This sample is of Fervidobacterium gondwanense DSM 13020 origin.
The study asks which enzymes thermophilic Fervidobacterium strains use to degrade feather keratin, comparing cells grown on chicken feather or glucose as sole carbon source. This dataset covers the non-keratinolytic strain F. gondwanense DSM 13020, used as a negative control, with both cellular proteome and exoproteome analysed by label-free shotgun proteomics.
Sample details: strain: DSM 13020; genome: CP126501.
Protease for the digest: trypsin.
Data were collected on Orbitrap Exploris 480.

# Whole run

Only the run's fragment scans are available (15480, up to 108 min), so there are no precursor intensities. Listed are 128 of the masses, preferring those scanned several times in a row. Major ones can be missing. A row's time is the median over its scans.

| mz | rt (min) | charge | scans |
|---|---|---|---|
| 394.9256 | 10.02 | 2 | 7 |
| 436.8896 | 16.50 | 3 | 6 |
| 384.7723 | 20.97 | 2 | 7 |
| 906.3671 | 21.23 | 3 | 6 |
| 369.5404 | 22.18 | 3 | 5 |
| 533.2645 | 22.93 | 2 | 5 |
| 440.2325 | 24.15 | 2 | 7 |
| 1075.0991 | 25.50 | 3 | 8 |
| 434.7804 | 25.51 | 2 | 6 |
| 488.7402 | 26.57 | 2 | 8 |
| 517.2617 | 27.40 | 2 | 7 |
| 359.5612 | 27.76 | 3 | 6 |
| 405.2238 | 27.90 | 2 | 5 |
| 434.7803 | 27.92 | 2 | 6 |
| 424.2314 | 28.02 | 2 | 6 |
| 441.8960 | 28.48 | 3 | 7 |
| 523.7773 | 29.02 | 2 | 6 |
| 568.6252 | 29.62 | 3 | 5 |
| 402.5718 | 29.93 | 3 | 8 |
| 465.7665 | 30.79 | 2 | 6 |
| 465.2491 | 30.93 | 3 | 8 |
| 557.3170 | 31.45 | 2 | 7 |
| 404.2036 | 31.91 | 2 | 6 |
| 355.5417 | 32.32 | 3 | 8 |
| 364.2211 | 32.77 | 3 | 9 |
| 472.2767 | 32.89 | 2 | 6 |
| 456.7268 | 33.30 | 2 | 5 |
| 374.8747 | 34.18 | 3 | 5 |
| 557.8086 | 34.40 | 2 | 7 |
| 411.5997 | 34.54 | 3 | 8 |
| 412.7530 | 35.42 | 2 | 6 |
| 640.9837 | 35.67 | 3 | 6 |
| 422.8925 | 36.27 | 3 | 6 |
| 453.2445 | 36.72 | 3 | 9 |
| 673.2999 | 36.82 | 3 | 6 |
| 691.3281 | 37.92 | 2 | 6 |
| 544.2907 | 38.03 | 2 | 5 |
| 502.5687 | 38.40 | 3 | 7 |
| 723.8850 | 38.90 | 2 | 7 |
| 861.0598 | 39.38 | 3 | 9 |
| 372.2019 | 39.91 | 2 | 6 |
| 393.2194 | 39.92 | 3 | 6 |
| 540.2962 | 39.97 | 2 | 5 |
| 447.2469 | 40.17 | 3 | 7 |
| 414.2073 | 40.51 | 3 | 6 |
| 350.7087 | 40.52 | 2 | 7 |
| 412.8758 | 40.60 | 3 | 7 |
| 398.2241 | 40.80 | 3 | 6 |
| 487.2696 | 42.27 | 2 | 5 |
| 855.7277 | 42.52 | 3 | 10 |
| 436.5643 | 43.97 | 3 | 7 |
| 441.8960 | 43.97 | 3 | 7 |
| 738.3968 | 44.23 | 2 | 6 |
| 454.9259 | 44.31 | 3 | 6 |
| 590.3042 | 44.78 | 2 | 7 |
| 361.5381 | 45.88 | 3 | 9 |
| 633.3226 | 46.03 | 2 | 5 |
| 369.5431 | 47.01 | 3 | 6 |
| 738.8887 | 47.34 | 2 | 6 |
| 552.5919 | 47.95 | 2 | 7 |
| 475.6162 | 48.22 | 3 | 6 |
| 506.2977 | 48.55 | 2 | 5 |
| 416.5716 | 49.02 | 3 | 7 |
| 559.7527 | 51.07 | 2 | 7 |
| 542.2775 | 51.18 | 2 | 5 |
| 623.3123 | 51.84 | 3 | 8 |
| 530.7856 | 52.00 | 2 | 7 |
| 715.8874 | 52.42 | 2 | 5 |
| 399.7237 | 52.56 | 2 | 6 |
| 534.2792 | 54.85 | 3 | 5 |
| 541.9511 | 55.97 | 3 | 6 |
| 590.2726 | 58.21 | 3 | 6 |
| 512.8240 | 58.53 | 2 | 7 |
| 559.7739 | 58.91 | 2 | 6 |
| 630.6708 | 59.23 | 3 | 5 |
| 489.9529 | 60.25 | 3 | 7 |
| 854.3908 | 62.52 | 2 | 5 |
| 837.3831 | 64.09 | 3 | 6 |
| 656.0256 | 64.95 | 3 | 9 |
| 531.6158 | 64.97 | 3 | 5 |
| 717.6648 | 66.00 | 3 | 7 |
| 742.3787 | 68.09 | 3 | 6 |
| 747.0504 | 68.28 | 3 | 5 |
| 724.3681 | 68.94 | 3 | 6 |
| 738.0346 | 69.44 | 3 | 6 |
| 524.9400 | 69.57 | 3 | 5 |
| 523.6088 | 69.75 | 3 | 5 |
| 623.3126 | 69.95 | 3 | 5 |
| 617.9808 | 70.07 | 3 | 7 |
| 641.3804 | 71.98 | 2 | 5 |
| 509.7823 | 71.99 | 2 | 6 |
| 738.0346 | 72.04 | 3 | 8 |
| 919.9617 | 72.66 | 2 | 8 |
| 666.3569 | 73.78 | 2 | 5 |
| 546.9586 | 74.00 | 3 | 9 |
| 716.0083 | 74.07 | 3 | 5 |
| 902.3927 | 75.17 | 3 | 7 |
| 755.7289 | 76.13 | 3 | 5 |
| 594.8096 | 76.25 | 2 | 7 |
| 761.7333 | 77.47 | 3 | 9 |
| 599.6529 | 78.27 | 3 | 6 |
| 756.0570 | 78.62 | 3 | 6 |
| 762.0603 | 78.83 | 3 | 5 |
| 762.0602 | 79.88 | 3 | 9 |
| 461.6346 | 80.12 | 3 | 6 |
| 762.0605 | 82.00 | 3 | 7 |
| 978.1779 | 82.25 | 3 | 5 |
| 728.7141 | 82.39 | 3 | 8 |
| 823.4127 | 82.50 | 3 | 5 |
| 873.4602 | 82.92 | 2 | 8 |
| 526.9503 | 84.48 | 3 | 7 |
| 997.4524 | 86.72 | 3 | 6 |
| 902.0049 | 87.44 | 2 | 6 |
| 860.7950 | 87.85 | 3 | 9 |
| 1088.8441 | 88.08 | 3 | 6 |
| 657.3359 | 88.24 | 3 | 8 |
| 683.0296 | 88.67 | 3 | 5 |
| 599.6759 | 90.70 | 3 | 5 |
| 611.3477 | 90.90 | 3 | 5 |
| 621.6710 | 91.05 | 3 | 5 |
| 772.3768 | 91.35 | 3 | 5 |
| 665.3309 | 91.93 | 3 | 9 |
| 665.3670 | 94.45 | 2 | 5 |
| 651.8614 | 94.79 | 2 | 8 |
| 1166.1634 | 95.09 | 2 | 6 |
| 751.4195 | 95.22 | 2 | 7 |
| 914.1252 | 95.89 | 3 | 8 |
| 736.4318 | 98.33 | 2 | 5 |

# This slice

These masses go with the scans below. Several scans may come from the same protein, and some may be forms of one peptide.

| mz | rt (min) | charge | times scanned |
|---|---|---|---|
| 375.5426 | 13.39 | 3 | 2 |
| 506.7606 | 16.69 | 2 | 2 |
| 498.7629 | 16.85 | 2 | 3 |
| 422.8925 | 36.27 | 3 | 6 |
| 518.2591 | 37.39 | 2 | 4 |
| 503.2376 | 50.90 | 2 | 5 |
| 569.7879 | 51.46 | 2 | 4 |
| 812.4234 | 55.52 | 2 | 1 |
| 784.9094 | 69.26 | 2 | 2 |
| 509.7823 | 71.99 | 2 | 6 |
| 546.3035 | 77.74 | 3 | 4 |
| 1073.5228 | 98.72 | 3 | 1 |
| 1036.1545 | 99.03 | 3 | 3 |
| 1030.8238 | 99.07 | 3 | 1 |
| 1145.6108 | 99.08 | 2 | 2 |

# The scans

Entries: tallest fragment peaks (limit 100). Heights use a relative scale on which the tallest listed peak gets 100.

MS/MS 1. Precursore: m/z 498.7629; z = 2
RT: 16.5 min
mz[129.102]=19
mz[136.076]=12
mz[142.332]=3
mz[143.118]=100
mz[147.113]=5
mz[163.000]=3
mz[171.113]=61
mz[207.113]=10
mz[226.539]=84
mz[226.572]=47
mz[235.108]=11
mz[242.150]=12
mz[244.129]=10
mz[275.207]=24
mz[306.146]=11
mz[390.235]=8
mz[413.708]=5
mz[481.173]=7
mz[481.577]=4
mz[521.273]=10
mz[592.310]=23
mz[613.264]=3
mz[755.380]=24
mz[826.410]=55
Fragment ions: 143.12 a2, 171.11 b2, 826.41 y7, 275.21 y2, 755.38 y6, 592.31 y5, 129.10 y1-H2O, 136.08 immonium Y, 242.15 b3, 235.11 internal AY, 306.15 internal AYA, 521.27 y4, 207.11 internal AY-CO, 244.13 internal DK, 390.24 y3, 481.17 internal YAMD, 147.11 y1, 413.71 y7++
Peptide: AVAYAMDKK
Reliability: confident
Source protein: Peptide/nickel transport system substrate-binding protein (SAMN02745226_00411, A0A1M7S0N2)

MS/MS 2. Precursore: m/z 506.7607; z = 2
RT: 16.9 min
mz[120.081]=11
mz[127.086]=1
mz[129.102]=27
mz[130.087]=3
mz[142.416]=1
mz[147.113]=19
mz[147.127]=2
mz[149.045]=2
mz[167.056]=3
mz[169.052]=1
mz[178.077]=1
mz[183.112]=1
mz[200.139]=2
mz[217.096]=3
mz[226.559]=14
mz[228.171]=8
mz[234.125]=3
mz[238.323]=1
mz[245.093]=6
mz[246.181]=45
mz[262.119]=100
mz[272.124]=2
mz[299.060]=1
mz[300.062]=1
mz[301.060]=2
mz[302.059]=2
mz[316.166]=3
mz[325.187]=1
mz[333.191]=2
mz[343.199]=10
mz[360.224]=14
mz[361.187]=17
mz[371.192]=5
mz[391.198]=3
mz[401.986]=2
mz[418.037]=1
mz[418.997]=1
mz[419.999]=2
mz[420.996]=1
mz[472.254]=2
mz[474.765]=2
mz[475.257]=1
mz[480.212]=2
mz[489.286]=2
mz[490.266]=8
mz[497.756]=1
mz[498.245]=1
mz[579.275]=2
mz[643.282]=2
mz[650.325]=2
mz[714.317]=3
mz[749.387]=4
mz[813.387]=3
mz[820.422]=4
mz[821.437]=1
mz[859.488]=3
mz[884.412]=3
Fragment ions: 129.10 y1-H2O, 147.11 y1, 749.39 y7-CH4SO, 820.42 y8-CH4SO, 714.32 y6, 813.39 y7, 130.09 y1-NH3, 884.41 y8, 579.28 y5-CH4SO, 200.14 b2, 480.21 y4, 643.28 y5, 183.11 b2-NH3, 498.25 precursor-NH3++, 497.76 precursor-H2O++
Peptide: KAVAYAM(ox)DK
Reliability: fairly confident
Source protein: Peptide/nickel transport system substrate-binding protein (SAMN02745226_00411, A0A1M7S0N2)

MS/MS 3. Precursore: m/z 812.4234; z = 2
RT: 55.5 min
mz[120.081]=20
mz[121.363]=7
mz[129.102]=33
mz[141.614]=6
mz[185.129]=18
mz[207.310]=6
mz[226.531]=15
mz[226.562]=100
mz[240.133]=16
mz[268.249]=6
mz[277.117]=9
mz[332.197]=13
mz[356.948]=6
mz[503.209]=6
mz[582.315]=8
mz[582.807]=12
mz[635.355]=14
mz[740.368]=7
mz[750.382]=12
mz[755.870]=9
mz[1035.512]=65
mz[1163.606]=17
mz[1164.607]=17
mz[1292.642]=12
Fragment ions: 1035.51 y9, 120.08 immonium F, 185.13 b2, 1164.61 y10 M+1, 1163.61 y10, 635.36 y5, 332.20 b3, 750.38 y6, 1292.64 y11, 277.12 internal FE, 755.87 y13++, 582.32 y10++
Peptide: LAFEKGEVDIYSPR
Reliability: confident
Source protein: Peptide/nickel transport system substrate-binding protein (SAMN02745226_00411, A0A1M7S0N2)

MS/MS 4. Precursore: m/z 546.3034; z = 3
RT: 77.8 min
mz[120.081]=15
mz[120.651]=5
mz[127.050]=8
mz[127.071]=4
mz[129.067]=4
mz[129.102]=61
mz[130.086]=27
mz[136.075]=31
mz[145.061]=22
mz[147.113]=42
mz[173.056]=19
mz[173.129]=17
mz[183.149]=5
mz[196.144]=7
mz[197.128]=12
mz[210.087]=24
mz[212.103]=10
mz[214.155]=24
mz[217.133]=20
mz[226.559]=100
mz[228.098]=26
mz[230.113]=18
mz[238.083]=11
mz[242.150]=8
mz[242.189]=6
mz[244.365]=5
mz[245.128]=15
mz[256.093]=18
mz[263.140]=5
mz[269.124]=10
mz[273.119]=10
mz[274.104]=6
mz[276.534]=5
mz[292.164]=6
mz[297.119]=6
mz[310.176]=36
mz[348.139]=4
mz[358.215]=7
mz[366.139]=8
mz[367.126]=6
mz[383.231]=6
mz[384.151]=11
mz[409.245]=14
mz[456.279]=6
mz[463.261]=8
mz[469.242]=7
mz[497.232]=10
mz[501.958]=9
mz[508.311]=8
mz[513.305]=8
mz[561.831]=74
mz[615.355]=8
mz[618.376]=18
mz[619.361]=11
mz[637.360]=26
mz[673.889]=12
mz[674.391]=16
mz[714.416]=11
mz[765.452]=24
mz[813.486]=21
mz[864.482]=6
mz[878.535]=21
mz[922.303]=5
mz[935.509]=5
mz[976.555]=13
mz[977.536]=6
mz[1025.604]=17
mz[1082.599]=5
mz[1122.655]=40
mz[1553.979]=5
Fragment ions: 561.83 y9++, 129.10 y1-H2O, 147.11 y1, 1122.66 y9, 310.18 y2, 136.08 immonium Y, 130.09 y1-NH3, 637.36 y5, 765.45 y6, 214.16 internal QL-CO, 145.06 a2, 878.54 y7, 217.13 internal PF-CO, 173.06 b2, 618.38 y10++, 230.11 internal TQ, 256.09 b3-H2O, 1025.60 y8, 674.39 y11-NH3++ M+1, 245.13 internal PF, 120.08 immonium F, 409.25 y3, 673.89 y11-NH3++, 714.42 internal PFLKEV, 384.15 b4-H2O, 497.23 b5-H2O, 212.10 internal TQ-H2O, 508.31 y4, 615.36 internal PFLKE, 242.15 internal QL, 513.31 y8++, 358.22 internal LPF, 383.23 y6++, 274.10 b3, 292.16 y2-H2O, 456.28 internal KEVV, 263.14 internal VY
Peptide: DGTQLPFLKEVVYK
Reliability: confident
Source protein: Peptide/nickel transport system substrate-binding protein (SAMN02745226_00411, A0A1M7S0N2)

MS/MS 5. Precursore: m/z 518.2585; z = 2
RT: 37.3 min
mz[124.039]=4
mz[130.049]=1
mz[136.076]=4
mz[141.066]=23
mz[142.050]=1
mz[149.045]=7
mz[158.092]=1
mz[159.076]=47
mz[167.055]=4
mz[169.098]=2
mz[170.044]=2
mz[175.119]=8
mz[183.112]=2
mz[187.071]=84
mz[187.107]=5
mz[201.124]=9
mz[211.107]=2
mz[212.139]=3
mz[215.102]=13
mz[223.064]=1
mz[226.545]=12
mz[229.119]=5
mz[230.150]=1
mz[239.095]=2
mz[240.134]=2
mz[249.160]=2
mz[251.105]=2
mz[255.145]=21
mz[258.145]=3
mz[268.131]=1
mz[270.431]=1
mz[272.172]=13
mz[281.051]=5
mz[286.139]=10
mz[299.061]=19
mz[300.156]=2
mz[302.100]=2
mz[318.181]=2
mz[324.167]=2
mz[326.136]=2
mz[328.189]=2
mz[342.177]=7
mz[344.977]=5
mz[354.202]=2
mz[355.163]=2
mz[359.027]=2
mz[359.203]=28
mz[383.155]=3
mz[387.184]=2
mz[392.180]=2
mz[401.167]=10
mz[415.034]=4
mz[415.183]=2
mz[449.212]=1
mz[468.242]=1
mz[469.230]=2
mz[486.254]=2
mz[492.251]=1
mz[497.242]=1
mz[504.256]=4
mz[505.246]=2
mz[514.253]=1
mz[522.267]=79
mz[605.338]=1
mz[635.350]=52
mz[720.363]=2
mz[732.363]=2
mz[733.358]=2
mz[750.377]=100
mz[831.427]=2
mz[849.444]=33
Fragment ions: 750.38 y6, 187.07 b2, 522.27 y4, 635.35 y5, 159.08 a2, 849.44 y7, 359.20 y3, 255.15 y2-NH3, 272.17 y2, 215.10 internal VD, 286.14 b3, 401.17 b4, 201.12 internal EV-CO, 175.12 y1, 342.18 y3-NH3, 187.11 internal VD-CO, 229.12 internal EV, 504.26 y4-H2O, 136.08 immonium Y, 258.15 a3, 383.16 b4-H2O, 732.36 y6-H2O, 486.25 a5, 211.11 internal EV-H2O, 318.18 y5++, 392.18 internal DIY, 328.19 internal VDI, 514.25 b5, 268.13 b3-H2O, 158.09 y1-NH3
Peptide: GEVDIYSPR
Reliability: confident
Source protein: Peptide/nickel transport system substrate-binding protein (SAMN02745226_00411, A0A1M7S0N2)

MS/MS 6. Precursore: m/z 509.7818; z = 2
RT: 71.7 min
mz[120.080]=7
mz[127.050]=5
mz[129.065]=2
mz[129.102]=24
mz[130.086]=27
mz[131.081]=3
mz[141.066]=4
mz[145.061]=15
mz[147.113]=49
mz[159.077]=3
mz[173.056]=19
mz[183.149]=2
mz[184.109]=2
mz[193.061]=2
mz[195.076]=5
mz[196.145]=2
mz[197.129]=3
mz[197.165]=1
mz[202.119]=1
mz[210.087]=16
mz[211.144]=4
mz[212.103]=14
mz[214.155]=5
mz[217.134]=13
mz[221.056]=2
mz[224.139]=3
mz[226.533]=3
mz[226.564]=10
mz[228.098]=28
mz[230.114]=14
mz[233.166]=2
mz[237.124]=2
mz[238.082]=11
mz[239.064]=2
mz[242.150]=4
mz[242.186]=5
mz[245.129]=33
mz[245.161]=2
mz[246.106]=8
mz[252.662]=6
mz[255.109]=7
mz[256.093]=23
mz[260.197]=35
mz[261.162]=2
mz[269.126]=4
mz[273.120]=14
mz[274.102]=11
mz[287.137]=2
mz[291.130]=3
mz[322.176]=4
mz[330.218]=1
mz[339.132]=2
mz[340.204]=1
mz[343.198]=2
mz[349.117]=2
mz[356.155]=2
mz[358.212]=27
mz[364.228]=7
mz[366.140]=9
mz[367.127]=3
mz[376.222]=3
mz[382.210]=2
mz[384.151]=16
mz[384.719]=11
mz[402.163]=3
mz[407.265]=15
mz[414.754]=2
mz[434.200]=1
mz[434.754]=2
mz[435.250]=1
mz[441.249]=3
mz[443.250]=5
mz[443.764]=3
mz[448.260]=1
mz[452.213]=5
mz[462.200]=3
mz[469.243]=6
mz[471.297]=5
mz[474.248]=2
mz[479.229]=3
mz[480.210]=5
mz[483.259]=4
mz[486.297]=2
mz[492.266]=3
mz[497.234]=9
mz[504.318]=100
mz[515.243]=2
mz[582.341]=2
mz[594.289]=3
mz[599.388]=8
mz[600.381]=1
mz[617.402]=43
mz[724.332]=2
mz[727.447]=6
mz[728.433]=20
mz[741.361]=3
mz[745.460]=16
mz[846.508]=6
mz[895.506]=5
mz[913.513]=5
Against scan 4, this peptide measures about 618.34 Da lighter. The peaks in common include that scan's b2, b3 and y1. Moved by the same mass, divided by the ion's charge: that scan's y7 to 260.20 (y2 here), y8 to 407.27 (y3 here), y9 to 504.32 (y4 here), y9++ to 252.66 (y4++ here).
Fragment ions: 504.32 y4, 147.11 y1, 617.40 y5, 260.20 y2, 245.13 internal PF, 130.09 y1-NH3, 358.21 internal LPF, 129.10 y1-H2O, 256.09 b3-H2O, 728.43 y6-NH3, 173.06 b2, 384.15 b4-H2O, 745.46 y6, 407.27 y3, 145.06 a2, 230.11 internal TQ, 212.10 internal TQ-H2O, 217.13 internal PF-CO, 274.10 b3, 497.23 b5-H2O, 246.11 a3, 120.08 immonium F, 846.51 y7, 252.66 y4++, 242.19 y2-H2O, 471.30 internal LPFL, 214.16 internal QL-CO, 141.07 internal GT-H2O, 211.14 internal LP, 269.13 internal GTQ-H2O, 242.15 internal QL, 159.08 internal GT, 402.16 b4, 131.08 internal GT-CO, 741.36 b7-H2O, 594.29 b6-H2O, 183.15 internal LP-CO, 414.75 y7-H2O++, 515.24 b5, 233.17 internal FL-CO, 261.16 internal FL, 287.14 internal GTQ, 343.20 internal TQL, 202.12 internal TQ-CO, 600.38 y5-NH3
Peptide: DGTQLPFLK
Reliability: confident
Source protein: Peptide/nickel transport system substrate-binding protein (SAMN02745226_00411, A0A1M7S0N2)

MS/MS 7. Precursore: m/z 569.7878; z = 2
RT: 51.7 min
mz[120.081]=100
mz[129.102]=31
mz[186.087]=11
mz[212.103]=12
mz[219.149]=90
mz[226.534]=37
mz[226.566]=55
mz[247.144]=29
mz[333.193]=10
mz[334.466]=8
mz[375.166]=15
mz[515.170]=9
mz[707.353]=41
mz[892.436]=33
Fragment ions: 120.08 immonium F, 219.15 a2, 707.35 y5, 892.44 y7, 129.10 y1-H2O, 247.14 b2, 375.17 internal PNY, 212.10 internal NP, 186.09 internal AN, 333.19 y2
Peptide: FVANPNYWK
Reliability: fairly confident
Source protein: Peptide/nickel transport system substrate-binding protein (SAMN02745226_00411, A0A1M7S0N2)

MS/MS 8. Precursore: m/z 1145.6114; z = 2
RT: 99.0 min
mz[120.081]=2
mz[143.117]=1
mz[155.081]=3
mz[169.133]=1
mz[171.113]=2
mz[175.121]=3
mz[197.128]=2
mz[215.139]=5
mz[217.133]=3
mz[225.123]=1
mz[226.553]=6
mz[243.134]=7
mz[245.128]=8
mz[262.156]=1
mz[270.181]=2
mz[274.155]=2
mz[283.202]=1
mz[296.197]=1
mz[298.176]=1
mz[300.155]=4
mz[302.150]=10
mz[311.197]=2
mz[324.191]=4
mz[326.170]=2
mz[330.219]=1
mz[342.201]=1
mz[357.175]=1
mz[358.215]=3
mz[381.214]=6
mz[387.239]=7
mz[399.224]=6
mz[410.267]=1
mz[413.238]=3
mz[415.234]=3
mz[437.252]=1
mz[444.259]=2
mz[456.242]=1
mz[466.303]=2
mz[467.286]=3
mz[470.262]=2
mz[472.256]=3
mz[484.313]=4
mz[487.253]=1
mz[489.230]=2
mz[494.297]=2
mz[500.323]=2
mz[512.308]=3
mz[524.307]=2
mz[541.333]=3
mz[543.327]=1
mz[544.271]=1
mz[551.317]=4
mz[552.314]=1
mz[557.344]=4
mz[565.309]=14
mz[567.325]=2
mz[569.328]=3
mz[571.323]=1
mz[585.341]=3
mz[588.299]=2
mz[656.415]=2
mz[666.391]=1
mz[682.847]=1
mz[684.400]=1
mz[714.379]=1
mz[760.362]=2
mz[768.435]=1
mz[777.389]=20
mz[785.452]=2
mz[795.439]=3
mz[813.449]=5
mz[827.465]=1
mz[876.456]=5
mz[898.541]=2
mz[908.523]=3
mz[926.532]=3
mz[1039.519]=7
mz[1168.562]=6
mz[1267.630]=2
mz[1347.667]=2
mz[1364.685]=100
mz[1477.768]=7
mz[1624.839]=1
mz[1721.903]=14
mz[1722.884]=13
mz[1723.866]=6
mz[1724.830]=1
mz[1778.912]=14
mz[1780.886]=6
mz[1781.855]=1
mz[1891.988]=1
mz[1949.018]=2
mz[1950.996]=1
Fragment ions: 1364.69 y11, 777.39 y6, 1778.91 y15, 1721.90 y14, 565.31 y4, 302.15 internal GPF, 245.13 internal PF, 243.13 b2, 1039.52 y8, 1477.77 y12, 399.22 b4, 1168.56 y9, 381.21 b4-H2O, 215.14 a2, 876.46 y7, 813.45 b8, 551.32 b6-H2O, 324.19 b3-H2O, 484.31 a5, 217.13 internal PF-CO, 512.31 b5, 415.23 internal LGPF, 795.44 b8-H2O, 175.12 y1, 908.52 b9-H2O, 569.33 b6, 926.53 b9, 358.22 internal PFI, 155.08 internal GP, 541.33 a6, 1267.63 y10, 494.30 b5-H2O, 760.36 y6-NH3, 588.30 internal PVEYV, 326.17 internal PVE, 785.45 a8, 1949.02 y17, 1347.67 y11-NH3, 270.18 internal LVG, 171.11 internal GL, 197.13 internal PV, 120.08 immonium F, 898.54 a9, 1624.84 y13, 342.20 b3, 682.85 y11++, 437.25 y3, 169.13 internal PV-CO, 225.12 b2-H2O, 1891.99 y16, 143.12 internal GL-CO
Peptide: ELVGLGPFIPVEYVPDQYVR
Reliability: confident
Source protein: Peptide/nickel transport system substrate-binding protein (SAMN02745226_00411, A0A1M7S0N2)

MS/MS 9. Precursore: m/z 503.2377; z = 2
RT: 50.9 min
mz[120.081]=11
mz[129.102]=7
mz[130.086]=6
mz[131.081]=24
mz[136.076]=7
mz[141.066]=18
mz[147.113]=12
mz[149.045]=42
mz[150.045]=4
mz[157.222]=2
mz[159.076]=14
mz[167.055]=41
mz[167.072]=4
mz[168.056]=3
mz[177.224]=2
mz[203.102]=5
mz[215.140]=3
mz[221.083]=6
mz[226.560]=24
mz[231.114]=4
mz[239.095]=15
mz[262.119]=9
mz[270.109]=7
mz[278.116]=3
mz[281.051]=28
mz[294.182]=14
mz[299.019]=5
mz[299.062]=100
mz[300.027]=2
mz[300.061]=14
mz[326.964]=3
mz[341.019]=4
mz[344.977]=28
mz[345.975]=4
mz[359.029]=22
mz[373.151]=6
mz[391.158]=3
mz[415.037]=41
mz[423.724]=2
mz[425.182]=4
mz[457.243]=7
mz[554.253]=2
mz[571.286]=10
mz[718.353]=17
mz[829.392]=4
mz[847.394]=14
Fragment ions: 131.08 a2, 141.07 b2-H2O, 718.35 y5, 847.39 y6, 294.18 y2, 159.08 b2, 147.11 y1, 120.08 immonium F, 571.29 y4, 457.24 y3, 129.10 y1-H2O, 136.08 immonium Y, 270.11 b3-H2O, 373.15 internal EFN-H2O, 130.09 y1-NH3, 829.39 y6-H2O, 425.18 internal FNY, 391.16 internal EFN, 554.25 y4-NH3
Peptide: GTEFNYFK
Reliability: confident
Source protein: Peptide/nickel transport system substrate-binding protein (SAMN02745226_00411, A0A1M7S0N2)

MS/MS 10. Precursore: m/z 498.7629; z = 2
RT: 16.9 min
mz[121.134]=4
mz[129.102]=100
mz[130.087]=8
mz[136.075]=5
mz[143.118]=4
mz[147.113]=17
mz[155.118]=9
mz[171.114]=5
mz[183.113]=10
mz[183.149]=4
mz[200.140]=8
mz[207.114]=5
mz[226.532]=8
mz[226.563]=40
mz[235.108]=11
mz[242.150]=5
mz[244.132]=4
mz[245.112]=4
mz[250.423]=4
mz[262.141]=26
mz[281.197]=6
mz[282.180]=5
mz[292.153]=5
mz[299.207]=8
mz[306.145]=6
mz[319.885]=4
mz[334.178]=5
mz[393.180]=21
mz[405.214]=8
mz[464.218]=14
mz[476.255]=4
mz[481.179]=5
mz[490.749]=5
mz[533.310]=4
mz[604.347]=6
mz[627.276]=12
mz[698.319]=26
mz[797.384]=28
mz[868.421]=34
Against scan 2, the neutral mass is about 16.00 Da lighter. The peaks in common include scan 2's b2 and y1. Shifted by that mass: that scan's y4 to 464.22, y5 to 627.28, y6 to 698.32, y7 to 797.38, y8 to 868.42.
Fragment ions: 129.10 y1-H2O, 868.42 y8, 797.38 y7, 698.32 y6, 262.14 y2, 393.18 y3, 147.11 y1, 464.22 y4, 627.28 y5, 235.11 internal AY, 183.11 b2-NH3, 405.21 internal AVAY, 130.09 y1-NH3, 200.14 b2, 299.21 b3, 604.35 b6, 281.20 b3-H2O, 306.15 internal AYA, 242.15 internal AVA, 171.11 internal AV, 136.08 immonium Y, 334.18 internal VAY, 207.11 internal AY-CO, 282.18 b3-NH3, 244.13 y2-H2O, 245.11 y2-NH3, 143.12 internal AV-CO, 533.31 b5
Peptide: KAVAYAMDK
Reliability: confident
Source protein: Peptide/nickel transport system substrate-binding protein (SAMN02745226_00411, A0A1M7S0N2)

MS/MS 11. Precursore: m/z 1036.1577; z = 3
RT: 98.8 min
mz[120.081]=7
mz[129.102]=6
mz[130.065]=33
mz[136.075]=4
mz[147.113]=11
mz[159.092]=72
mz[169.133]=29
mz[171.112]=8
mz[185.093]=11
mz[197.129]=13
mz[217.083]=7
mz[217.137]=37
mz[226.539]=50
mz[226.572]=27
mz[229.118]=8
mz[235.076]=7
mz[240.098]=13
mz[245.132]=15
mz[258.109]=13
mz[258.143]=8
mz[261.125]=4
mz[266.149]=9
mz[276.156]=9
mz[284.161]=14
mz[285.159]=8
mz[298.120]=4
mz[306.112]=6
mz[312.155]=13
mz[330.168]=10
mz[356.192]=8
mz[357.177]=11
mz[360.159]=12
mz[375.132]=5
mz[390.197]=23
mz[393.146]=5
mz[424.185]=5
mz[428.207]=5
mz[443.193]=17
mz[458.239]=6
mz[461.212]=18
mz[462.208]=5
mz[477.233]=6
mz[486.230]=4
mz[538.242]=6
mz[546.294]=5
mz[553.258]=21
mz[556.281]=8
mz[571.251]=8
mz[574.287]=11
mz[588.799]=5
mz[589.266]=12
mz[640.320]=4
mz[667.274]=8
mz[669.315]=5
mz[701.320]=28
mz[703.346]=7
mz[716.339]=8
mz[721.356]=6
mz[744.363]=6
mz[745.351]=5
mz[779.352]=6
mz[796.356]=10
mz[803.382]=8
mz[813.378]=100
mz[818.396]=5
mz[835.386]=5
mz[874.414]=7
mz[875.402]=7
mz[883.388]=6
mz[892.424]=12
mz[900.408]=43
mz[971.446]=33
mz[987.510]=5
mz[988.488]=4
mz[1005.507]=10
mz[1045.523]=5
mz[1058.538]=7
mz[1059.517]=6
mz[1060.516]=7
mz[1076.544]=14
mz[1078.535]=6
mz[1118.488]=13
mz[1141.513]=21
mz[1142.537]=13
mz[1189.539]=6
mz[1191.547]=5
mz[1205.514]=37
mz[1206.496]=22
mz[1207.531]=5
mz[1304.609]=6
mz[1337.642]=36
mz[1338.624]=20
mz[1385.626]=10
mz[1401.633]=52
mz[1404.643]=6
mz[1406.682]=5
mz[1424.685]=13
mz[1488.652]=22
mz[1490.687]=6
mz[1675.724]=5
Fragment ions: 813.38 y6, 159.09 immonium W, 1401.63 y12, 900.41 y7, 217.14 a2, 1205.51 y10, 1337.64 y12-CH4SO, 971.45 y8, 169.13 internal PV-CO, 701.32 y12++, 390.20 y3, 1488.65 y13, 553.26 y4, 1141.51 y10-CH4SO, 461.21 b4, 443.19 b4-H2O, 245.13 b2, 284.16 internal SPV, 1076.54 b10, 258.11 internal EQ, 312.16 internal IDT-H2O, 1118.49 y9, 197.13 internal PV, 240.10 internal EQ-H2O, 589.27 internal PVSM(ox)AS, 360.16 b3, 892.42 b8, 147.11 y1, 357.18 internal VEQ, 185.09 internal SP, 574.29 b5, 796.36 y6-NH3, 1005.51 b9, 330.17 internal IDT, 276.16 y2, 266.15 internal SPV-H2O, 229.12 internal ID, 171.11 internal GL, 258.14 y2-H2O, 556.28 b5-H2O, 667.27 internal PYYNE, 356.19 internal NGLA, 874.41 b8-H2O, 1058.54 b10-H2O, 1060.52 b10-NH3 M+1, 120.08 immonium F, 217.08 internal DT, 875.40 b8-NH3, 235.08 internal SM(ox), 703.35 b6-H2O, 1059.52 b10-NH3, 721.36 b6, 306.11 internal SM(ox)A, 883.39 y7-NH3, 129.10 y1-H2O, 477.23 internal DTLF, 424.19 internal PYY, 393.15 internal SM(ox)AS, 546.29 a5, 486.23 y8++, 261.13 internal PY, 136.08 immonium Y, 988.49 b9-NH3
Peptide: MIDTLFNGLAVEQWSPVSM(ox)ASPYYNEK
Reliability: confident
Source protein: Peptide/nickel transport system substrate-binding protein (SAMN02745226_00411, A0A1M7S0N2)

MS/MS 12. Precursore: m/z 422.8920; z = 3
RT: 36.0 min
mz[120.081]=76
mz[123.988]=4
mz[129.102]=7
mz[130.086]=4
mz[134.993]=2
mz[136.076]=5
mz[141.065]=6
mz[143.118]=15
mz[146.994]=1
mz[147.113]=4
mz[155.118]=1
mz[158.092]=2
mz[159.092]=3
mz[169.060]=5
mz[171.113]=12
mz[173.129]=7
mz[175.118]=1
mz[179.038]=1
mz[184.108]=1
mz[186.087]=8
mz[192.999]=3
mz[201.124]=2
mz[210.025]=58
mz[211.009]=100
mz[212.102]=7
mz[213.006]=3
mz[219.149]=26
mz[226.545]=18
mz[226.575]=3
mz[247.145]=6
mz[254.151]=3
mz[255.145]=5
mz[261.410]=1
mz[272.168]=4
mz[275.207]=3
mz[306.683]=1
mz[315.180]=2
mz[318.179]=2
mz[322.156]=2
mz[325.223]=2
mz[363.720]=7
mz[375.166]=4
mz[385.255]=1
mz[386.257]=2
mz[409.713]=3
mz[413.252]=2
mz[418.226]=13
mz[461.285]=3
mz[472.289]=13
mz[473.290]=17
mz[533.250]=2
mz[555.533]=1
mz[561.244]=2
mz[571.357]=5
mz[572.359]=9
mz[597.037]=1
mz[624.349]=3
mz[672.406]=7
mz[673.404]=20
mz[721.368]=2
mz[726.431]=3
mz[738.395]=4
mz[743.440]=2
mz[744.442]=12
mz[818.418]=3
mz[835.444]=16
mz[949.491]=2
Relative to scan 7, the neutral mass is about 128.09 Da heavier. Recurring here: that scan's b2. Shifted by that mass: that scan's y2 to 461.29 (y3 here), y5 to 835.44 (y6 here).
Fragment ions: 120.08 immonium F, 219.15 a2, 835.44 y6, 418.23 y6++, 129.10 y1-H2O, 247.15 b2, 136.08 immonium Y, 375.17 internal PNY, 147.11 y1, 738.40 y5, 130.09 y1-NH3, 159.09 immonium W, 624.35 y4, 461.29 y3, 818.42 y6-NH3, 275.21 y2, 409.71 y6-NH3++, 318.18 b3, 721.37 y5-NH3, 949.49 y7, 561.24 internal PNYW
Peptide: FVANPNYWKK
Reliability: confident
Source protein: Peptide/nickel transport system substrate-binding protein (SAMN02745226_00411, A0A1M7S0N2)
Probable co-eluting peptide: VATVSLPR/2 at m/z 421.76, with 171.11 b2, 175.12 y1, 385.26 y3, 472.29 y4, 571.36 y5, 672.41 y6, 743.44 y7

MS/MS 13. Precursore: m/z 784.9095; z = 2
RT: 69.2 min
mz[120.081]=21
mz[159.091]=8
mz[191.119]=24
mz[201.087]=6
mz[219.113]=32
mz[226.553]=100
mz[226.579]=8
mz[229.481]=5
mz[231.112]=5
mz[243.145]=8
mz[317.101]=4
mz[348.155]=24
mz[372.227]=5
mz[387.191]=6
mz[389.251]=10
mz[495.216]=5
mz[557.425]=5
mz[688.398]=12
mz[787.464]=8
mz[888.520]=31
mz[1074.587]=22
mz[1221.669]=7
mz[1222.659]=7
Fragment ions: 219.11 b2, 888.52 y8, 348.16 b3, 191.12 a2, 1074.59 y9, 120.08 immonium F, 688.40 y6, 389.25 y3, 787.46 y7, 243.15 internal NK, 159.09 immonium W, 1221.67 y10, 201.09 internal AE, 372.23 y3-NH3, 495.22 b4
Peptide: FAEFWTVDAINKK
Reliability: confident
Source protein: Peptide/nickel transport system substrate-binding protein (SAMN02745226_00411, A0A1M7S0N2)

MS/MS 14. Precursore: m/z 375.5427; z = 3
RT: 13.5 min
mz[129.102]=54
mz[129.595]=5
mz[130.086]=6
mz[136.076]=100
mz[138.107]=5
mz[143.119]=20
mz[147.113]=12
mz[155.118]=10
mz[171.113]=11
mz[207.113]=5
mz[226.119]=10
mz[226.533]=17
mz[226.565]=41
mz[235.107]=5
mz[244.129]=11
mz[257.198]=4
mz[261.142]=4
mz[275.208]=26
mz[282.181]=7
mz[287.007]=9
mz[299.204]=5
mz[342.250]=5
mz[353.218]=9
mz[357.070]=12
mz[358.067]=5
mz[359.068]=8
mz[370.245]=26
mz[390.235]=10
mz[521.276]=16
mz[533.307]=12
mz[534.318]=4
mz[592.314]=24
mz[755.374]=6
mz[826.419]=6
Compared with scan 1, the neutral mass is about 128.10 Da heavier. The peaks in common include that scan's y1, y2, y3, y4, y5, y6 and y7. Moved by the same mass: scan 1's b2 to 299.20 (b3 here), b3 to 370.25 (b4 here).
Fragment ions: 136.08 immonium Y, 129.10 y1-H2O, 370.25 b4, 275.21 y2, 592.31 y5, 143.12 internal AV-CO, 521.28 y4, 147.11 y1, 533.31 b5, 244.13 internal DK, 171.11 internal AV, 390.24 y3, 353.22 b4-NH3, 282.18 b3-NH3, 826.42 y7, 755.37 y6, 130.09 y1-NH3, 207.11 internal AY-CO, 129.60 y2-NH3++, 138.11 y2++, 235.11 internal AY, 342.25 a4, 299.20 b3, 261.14 y4++, 257.20 y2-H2O
Peptide: KAVAYAMDKK
Reliability: confident
Source protein: Peptide/nickel transport system substrate-binding protein (SAMN02745226_00411, A0A1M7S0N2)

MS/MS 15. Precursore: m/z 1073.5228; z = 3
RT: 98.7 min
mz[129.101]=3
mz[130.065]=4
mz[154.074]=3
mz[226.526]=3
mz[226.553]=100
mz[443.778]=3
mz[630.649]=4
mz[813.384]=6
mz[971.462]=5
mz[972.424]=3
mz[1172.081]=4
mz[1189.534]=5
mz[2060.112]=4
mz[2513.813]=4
Fragment ions: 813.38 y6, 971.46 y8, 1189.53 y10, 129.10 y1-H2O
Peptide: KMIDTLFNGLAVEQWSPVSMASPYYNEK
Reliability: tentative
Source protein: Peptide/nickel transport system substrate-binding protein (SAMN02745226_00411, A0A1M7S0N2), if the peptide is right

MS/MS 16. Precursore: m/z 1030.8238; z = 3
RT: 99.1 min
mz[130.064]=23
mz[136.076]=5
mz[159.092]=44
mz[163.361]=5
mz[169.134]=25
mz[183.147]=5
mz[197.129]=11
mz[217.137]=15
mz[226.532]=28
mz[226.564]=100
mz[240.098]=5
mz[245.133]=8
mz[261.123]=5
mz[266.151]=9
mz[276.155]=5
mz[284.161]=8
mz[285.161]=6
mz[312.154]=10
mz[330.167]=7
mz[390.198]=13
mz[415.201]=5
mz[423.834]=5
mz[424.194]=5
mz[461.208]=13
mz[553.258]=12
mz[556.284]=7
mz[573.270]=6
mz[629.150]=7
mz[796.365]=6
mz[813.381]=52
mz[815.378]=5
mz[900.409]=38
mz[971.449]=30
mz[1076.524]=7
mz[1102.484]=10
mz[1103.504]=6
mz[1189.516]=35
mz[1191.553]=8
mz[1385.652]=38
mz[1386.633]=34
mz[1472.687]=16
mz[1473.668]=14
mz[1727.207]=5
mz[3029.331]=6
Compared with scan 11, this peptide measures about 16.00 Da lighter. Shared peaks include that scan's b4, b10, y2, y3, y4, y6, y7 and y8. Shifted by that mass: that scan's y9 to 1102.48, y10 to 1189.52, y12 to 1385.65.
Fragment ions: 813.38 y6, 159.09 immonium W, 900.41 y7, 1385.65 y12, 1189.52 y10, 971.45 y8, 169.13 internal PV-CO, 1472.69 y13, 217.14 a2, 390.20 y3, 461.21 b4, 553.26 y4, 197.13 internal PV, 1102.48 y9, 312.15 internal IDT-H2O, 266.15 internal SPV-H2O, 284.16 internal SPV, 245.13 b2, 556.28 b5-H2O, 1076.52 b10, 330.17 internal IDT, 573.27 internal PVSMAS, 796.37 y6-NH3, 276.16 y2, 136.08 immonium Y, 415.20 internal PVSM, 261.12 internal PY
Peptide: MIDTLFNGLAVEQWSPVSMASPYYNEK
Reliability: confident
Source protein: Peptide/nickel transport system substrate-binding protein (SAMN02745226_00411, A0A1M7S0N2)

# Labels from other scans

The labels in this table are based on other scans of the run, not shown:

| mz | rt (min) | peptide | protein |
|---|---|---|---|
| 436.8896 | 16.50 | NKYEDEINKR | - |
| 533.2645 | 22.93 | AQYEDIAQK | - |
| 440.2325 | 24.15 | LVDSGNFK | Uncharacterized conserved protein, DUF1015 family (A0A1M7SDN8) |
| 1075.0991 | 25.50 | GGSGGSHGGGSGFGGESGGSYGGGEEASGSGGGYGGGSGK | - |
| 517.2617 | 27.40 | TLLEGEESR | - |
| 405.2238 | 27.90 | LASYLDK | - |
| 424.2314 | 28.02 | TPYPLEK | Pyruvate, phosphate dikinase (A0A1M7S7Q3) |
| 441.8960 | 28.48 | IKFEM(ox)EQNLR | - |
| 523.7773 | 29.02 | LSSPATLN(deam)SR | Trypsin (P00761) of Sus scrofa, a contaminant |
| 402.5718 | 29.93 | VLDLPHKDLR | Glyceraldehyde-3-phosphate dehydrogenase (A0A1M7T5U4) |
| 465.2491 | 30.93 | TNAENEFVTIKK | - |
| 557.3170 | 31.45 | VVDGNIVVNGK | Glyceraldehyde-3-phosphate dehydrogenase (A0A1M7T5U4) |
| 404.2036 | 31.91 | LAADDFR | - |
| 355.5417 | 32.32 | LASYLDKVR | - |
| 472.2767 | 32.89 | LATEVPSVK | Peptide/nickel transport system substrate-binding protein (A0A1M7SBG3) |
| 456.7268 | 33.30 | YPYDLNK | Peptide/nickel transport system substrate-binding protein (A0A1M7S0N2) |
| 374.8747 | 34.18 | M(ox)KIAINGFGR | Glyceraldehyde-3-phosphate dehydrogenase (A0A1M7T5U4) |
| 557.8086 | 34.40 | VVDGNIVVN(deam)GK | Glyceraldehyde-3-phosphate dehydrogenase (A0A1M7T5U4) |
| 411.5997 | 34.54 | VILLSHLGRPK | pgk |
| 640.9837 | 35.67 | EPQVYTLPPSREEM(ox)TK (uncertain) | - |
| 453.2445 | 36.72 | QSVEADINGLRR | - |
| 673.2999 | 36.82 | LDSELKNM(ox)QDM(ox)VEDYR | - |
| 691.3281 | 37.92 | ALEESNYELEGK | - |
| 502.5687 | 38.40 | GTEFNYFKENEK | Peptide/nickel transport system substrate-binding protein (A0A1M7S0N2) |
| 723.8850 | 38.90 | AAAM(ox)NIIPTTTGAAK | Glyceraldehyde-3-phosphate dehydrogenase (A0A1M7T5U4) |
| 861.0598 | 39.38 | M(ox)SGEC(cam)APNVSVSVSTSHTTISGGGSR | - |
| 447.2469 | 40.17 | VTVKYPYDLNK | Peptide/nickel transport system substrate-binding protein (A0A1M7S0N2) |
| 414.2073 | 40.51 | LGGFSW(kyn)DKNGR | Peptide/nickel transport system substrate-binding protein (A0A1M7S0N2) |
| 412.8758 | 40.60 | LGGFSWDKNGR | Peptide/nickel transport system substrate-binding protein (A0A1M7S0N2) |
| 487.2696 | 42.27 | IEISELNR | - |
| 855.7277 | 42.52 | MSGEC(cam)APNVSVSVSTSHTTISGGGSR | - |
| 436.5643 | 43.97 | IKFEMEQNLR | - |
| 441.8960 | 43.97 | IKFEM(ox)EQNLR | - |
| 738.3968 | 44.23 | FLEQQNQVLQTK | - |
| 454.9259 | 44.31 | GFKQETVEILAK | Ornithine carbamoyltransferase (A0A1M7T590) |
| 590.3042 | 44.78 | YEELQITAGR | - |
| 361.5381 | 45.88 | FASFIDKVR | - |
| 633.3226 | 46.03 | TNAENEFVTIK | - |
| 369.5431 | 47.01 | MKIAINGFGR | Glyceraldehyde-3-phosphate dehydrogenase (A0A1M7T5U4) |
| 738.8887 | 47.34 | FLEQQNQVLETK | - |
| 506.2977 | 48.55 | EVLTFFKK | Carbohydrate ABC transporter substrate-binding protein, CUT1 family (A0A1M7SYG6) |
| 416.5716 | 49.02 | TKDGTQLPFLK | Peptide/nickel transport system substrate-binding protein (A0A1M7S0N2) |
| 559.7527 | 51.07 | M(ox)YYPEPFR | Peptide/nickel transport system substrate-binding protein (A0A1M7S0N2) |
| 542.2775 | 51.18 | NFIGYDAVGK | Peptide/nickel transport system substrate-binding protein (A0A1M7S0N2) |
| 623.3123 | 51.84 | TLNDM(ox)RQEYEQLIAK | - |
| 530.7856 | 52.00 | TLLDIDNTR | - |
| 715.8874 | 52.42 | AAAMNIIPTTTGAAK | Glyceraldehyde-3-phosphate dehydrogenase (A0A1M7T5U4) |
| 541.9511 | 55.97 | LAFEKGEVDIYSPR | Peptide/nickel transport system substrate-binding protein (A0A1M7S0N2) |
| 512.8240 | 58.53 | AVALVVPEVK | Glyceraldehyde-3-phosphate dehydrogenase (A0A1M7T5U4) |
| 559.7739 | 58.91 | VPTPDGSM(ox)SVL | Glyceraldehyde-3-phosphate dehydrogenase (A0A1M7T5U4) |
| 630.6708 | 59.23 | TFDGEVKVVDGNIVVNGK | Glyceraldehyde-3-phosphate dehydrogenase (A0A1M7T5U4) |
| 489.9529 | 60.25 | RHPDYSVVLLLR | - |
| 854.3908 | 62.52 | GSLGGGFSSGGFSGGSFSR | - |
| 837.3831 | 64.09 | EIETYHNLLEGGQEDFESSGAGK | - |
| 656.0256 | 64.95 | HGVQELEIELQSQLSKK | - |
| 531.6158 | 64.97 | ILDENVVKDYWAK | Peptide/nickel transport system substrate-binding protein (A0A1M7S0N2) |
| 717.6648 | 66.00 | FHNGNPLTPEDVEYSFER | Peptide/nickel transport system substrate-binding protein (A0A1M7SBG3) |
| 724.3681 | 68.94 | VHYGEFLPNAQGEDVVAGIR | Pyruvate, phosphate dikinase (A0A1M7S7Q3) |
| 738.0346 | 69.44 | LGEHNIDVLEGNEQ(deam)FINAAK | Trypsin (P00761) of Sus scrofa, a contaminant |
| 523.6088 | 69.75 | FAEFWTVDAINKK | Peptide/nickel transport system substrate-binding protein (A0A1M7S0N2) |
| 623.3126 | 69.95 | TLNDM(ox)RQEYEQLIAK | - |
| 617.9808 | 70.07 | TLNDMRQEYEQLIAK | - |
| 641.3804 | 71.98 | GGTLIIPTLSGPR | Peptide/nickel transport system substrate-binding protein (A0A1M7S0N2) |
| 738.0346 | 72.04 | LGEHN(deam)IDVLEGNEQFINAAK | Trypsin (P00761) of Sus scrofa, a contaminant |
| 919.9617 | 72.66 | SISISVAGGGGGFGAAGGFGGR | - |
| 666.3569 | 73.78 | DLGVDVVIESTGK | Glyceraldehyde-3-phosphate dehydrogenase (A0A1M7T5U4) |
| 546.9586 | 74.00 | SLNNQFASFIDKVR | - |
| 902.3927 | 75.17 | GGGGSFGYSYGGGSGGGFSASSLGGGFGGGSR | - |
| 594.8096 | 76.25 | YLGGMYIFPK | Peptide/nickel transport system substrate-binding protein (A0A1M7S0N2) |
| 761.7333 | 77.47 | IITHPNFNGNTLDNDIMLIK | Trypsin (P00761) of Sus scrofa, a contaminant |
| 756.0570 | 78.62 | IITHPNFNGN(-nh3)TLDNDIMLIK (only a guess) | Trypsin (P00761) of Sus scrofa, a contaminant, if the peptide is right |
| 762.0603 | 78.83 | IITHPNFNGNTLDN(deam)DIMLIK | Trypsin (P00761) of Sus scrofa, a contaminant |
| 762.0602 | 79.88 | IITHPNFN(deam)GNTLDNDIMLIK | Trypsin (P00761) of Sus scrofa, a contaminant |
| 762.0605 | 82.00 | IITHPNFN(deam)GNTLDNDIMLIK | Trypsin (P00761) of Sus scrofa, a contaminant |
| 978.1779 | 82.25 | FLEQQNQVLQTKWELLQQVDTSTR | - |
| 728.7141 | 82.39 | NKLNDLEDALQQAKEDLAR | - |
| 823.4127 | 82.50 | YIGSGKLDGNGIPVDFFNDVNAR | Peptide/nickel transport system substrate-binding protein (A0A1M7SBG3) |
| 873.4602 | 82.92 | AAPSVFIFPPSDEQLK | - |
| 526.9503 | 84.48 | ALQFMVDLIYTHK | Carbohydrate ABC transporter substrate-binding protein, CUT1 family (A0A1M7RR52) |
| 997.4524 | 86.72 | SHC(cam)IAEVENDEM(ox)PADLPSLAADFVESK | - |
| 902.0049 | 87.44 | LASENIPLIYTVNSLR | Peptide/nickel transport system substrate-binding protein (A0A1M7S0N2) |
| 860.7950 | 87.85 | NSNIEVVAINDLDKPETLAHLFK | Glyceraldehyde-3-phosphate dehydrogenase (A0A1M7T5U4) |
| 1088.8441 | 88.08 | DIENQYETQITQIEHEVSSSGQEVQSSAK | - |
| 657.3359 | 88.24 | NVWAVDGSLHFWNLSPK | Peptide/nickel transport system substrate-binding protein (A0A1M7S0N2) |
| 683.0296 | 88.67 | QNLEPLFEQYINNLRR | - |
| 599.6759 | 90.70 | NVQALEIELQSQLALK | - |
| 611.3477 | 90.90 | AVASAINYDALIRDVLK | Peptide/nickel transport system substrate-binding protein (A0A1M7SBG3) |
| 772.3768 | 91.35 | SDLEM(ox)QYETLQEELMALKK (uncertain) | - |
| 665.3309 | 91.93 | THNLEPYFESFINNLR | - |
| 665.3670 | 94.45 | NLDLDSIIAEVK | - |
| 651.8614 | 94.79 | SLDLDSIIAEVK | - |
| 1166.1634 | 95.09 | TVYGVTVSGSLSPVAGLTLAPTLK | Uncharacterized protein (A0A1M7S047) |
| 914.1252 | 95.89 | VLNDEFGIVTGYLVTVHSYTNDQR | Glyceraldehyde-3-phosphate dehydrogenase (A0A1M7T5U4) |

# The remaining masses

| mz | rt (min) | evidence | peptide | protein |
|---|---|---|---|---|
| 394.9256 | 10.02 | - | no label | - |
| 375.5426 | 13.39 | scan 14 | KAVAYAMDKK | Peptide/nickel transport system substrate-binding protein (A0A1M7S0N2) |
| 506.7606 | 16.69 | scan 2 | KAVAYAM(ox)DK | Peptide/nickel transport system substrate-binding protein (A0A1M7S0N2) |
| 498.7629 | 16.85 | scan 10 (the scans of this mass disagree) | KAVAYAMDK | Peptide/nickel transport system substrate-binding protein (A0A1M7S0N2) |
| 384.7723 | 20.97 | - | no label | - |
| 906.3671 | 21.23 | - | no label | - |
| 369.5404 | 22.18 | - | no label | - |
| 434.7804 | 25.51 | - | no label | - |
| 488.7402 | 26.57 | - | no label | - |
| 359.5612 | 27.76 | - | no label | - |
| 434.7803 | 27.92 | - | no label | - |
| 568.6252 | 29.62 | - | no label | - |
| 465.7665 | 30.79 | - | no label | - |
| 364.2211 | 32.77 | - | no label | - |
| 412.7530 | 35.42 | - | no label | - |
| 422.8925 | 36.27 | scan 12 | FVANPNYWKK | Peptide/nickel transport system substrate-binding protein (A0A1M7S0N2) |
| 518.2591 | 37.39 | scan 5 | GEVDIYSPR | Peptide/nickel transport system substrate-binding protein (A0A1M7S0N2) |
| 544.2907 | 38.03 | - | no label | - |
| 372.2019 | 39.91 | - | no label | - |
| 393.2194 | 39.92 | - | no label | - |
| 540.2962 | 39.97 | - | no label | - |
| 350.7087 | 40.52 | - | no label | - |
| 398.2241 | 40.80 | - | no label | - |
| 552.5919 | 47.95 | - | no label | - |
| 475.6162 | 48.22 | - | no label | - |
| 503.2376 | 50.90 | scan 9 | GTEFNYFK | Peptide/nickel transport system substrate-binding protein (A0A1M7S0N2) |
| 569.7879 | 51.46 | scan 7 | FVANPNYWK | Peptide/nickel transport system substrate-binding protein (A0A1M7S0N2) |
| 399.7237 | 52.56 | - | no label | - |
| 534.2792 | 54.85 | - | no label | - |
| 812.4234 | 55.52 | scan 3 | LAFEKGEVDIYSPR | Peptide/nickel transport system substrate-binding protein (A0A1M7S0N2) |
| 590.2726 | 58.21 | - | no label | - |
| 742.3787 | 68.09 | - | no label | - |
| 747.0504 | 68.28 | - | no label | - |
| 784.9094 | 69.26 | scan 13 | FAEFWTVDAINKK | Peptide/nickel transport system substrate-binding protein (A0A1M7S0N2) |
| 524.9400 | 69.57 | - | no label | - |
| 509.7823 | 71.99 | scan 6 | DGTQLPFLK | Peptide/nickel transport system substrate-binding protein (A0A1M7S0N2) |
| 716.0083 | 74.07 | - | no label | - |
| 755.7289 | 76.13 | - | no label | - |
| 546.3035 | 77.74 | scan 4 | DGTQLPFLKEVVYK | Peptide/nickel transport system substrate-binding protein (A0A1M7S0N2) |
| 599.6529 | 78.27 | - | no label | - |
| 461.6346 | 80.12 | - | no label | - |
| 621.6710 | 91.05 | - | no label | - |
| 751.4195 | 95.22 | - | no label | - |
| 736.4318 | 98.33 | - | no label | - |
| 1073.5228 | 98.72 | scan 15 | KMIDTLFNGLAVEQWSPVSMASPYYNEK (uncertain) | Peptide/nickel transport system substrate-binding protein (A0A1M7S0N2), if the peptide is right |
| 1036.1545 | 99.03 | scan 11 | MIDTLFNGLAVEQWSPVSM(ox)ASPYYNEK | Peptide/nickel transport system substrate-binding protein (A0A1M7S0N2) |
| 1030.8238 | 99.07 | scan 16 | MIDTLFNGLAVEQWSPVSMASPYYNEK | Peptide/nickel transport system substrate-binding protein (A0A1M7S0N2) |
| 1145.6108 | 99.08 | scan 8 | ELVGLGPFIPVEYVPDQYVR | Peptide/nickel transport system substrate-binding protein (A0A1M7S0N2) |

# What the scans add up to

- Scans 1, 2, 3, 4, 5, 6, 7, 8, 9, 10, 11, 12, 13, 14 and 16: 13 peptides of Peptide/nickel transport system substrate-binding protein (SAMN02745226_00411, A0A1M7S0N2). These scans cover residues 195-237, 240-253, 263-284, 328-337 and 339-365 of its 577 residues. Scan 15 may belong here too.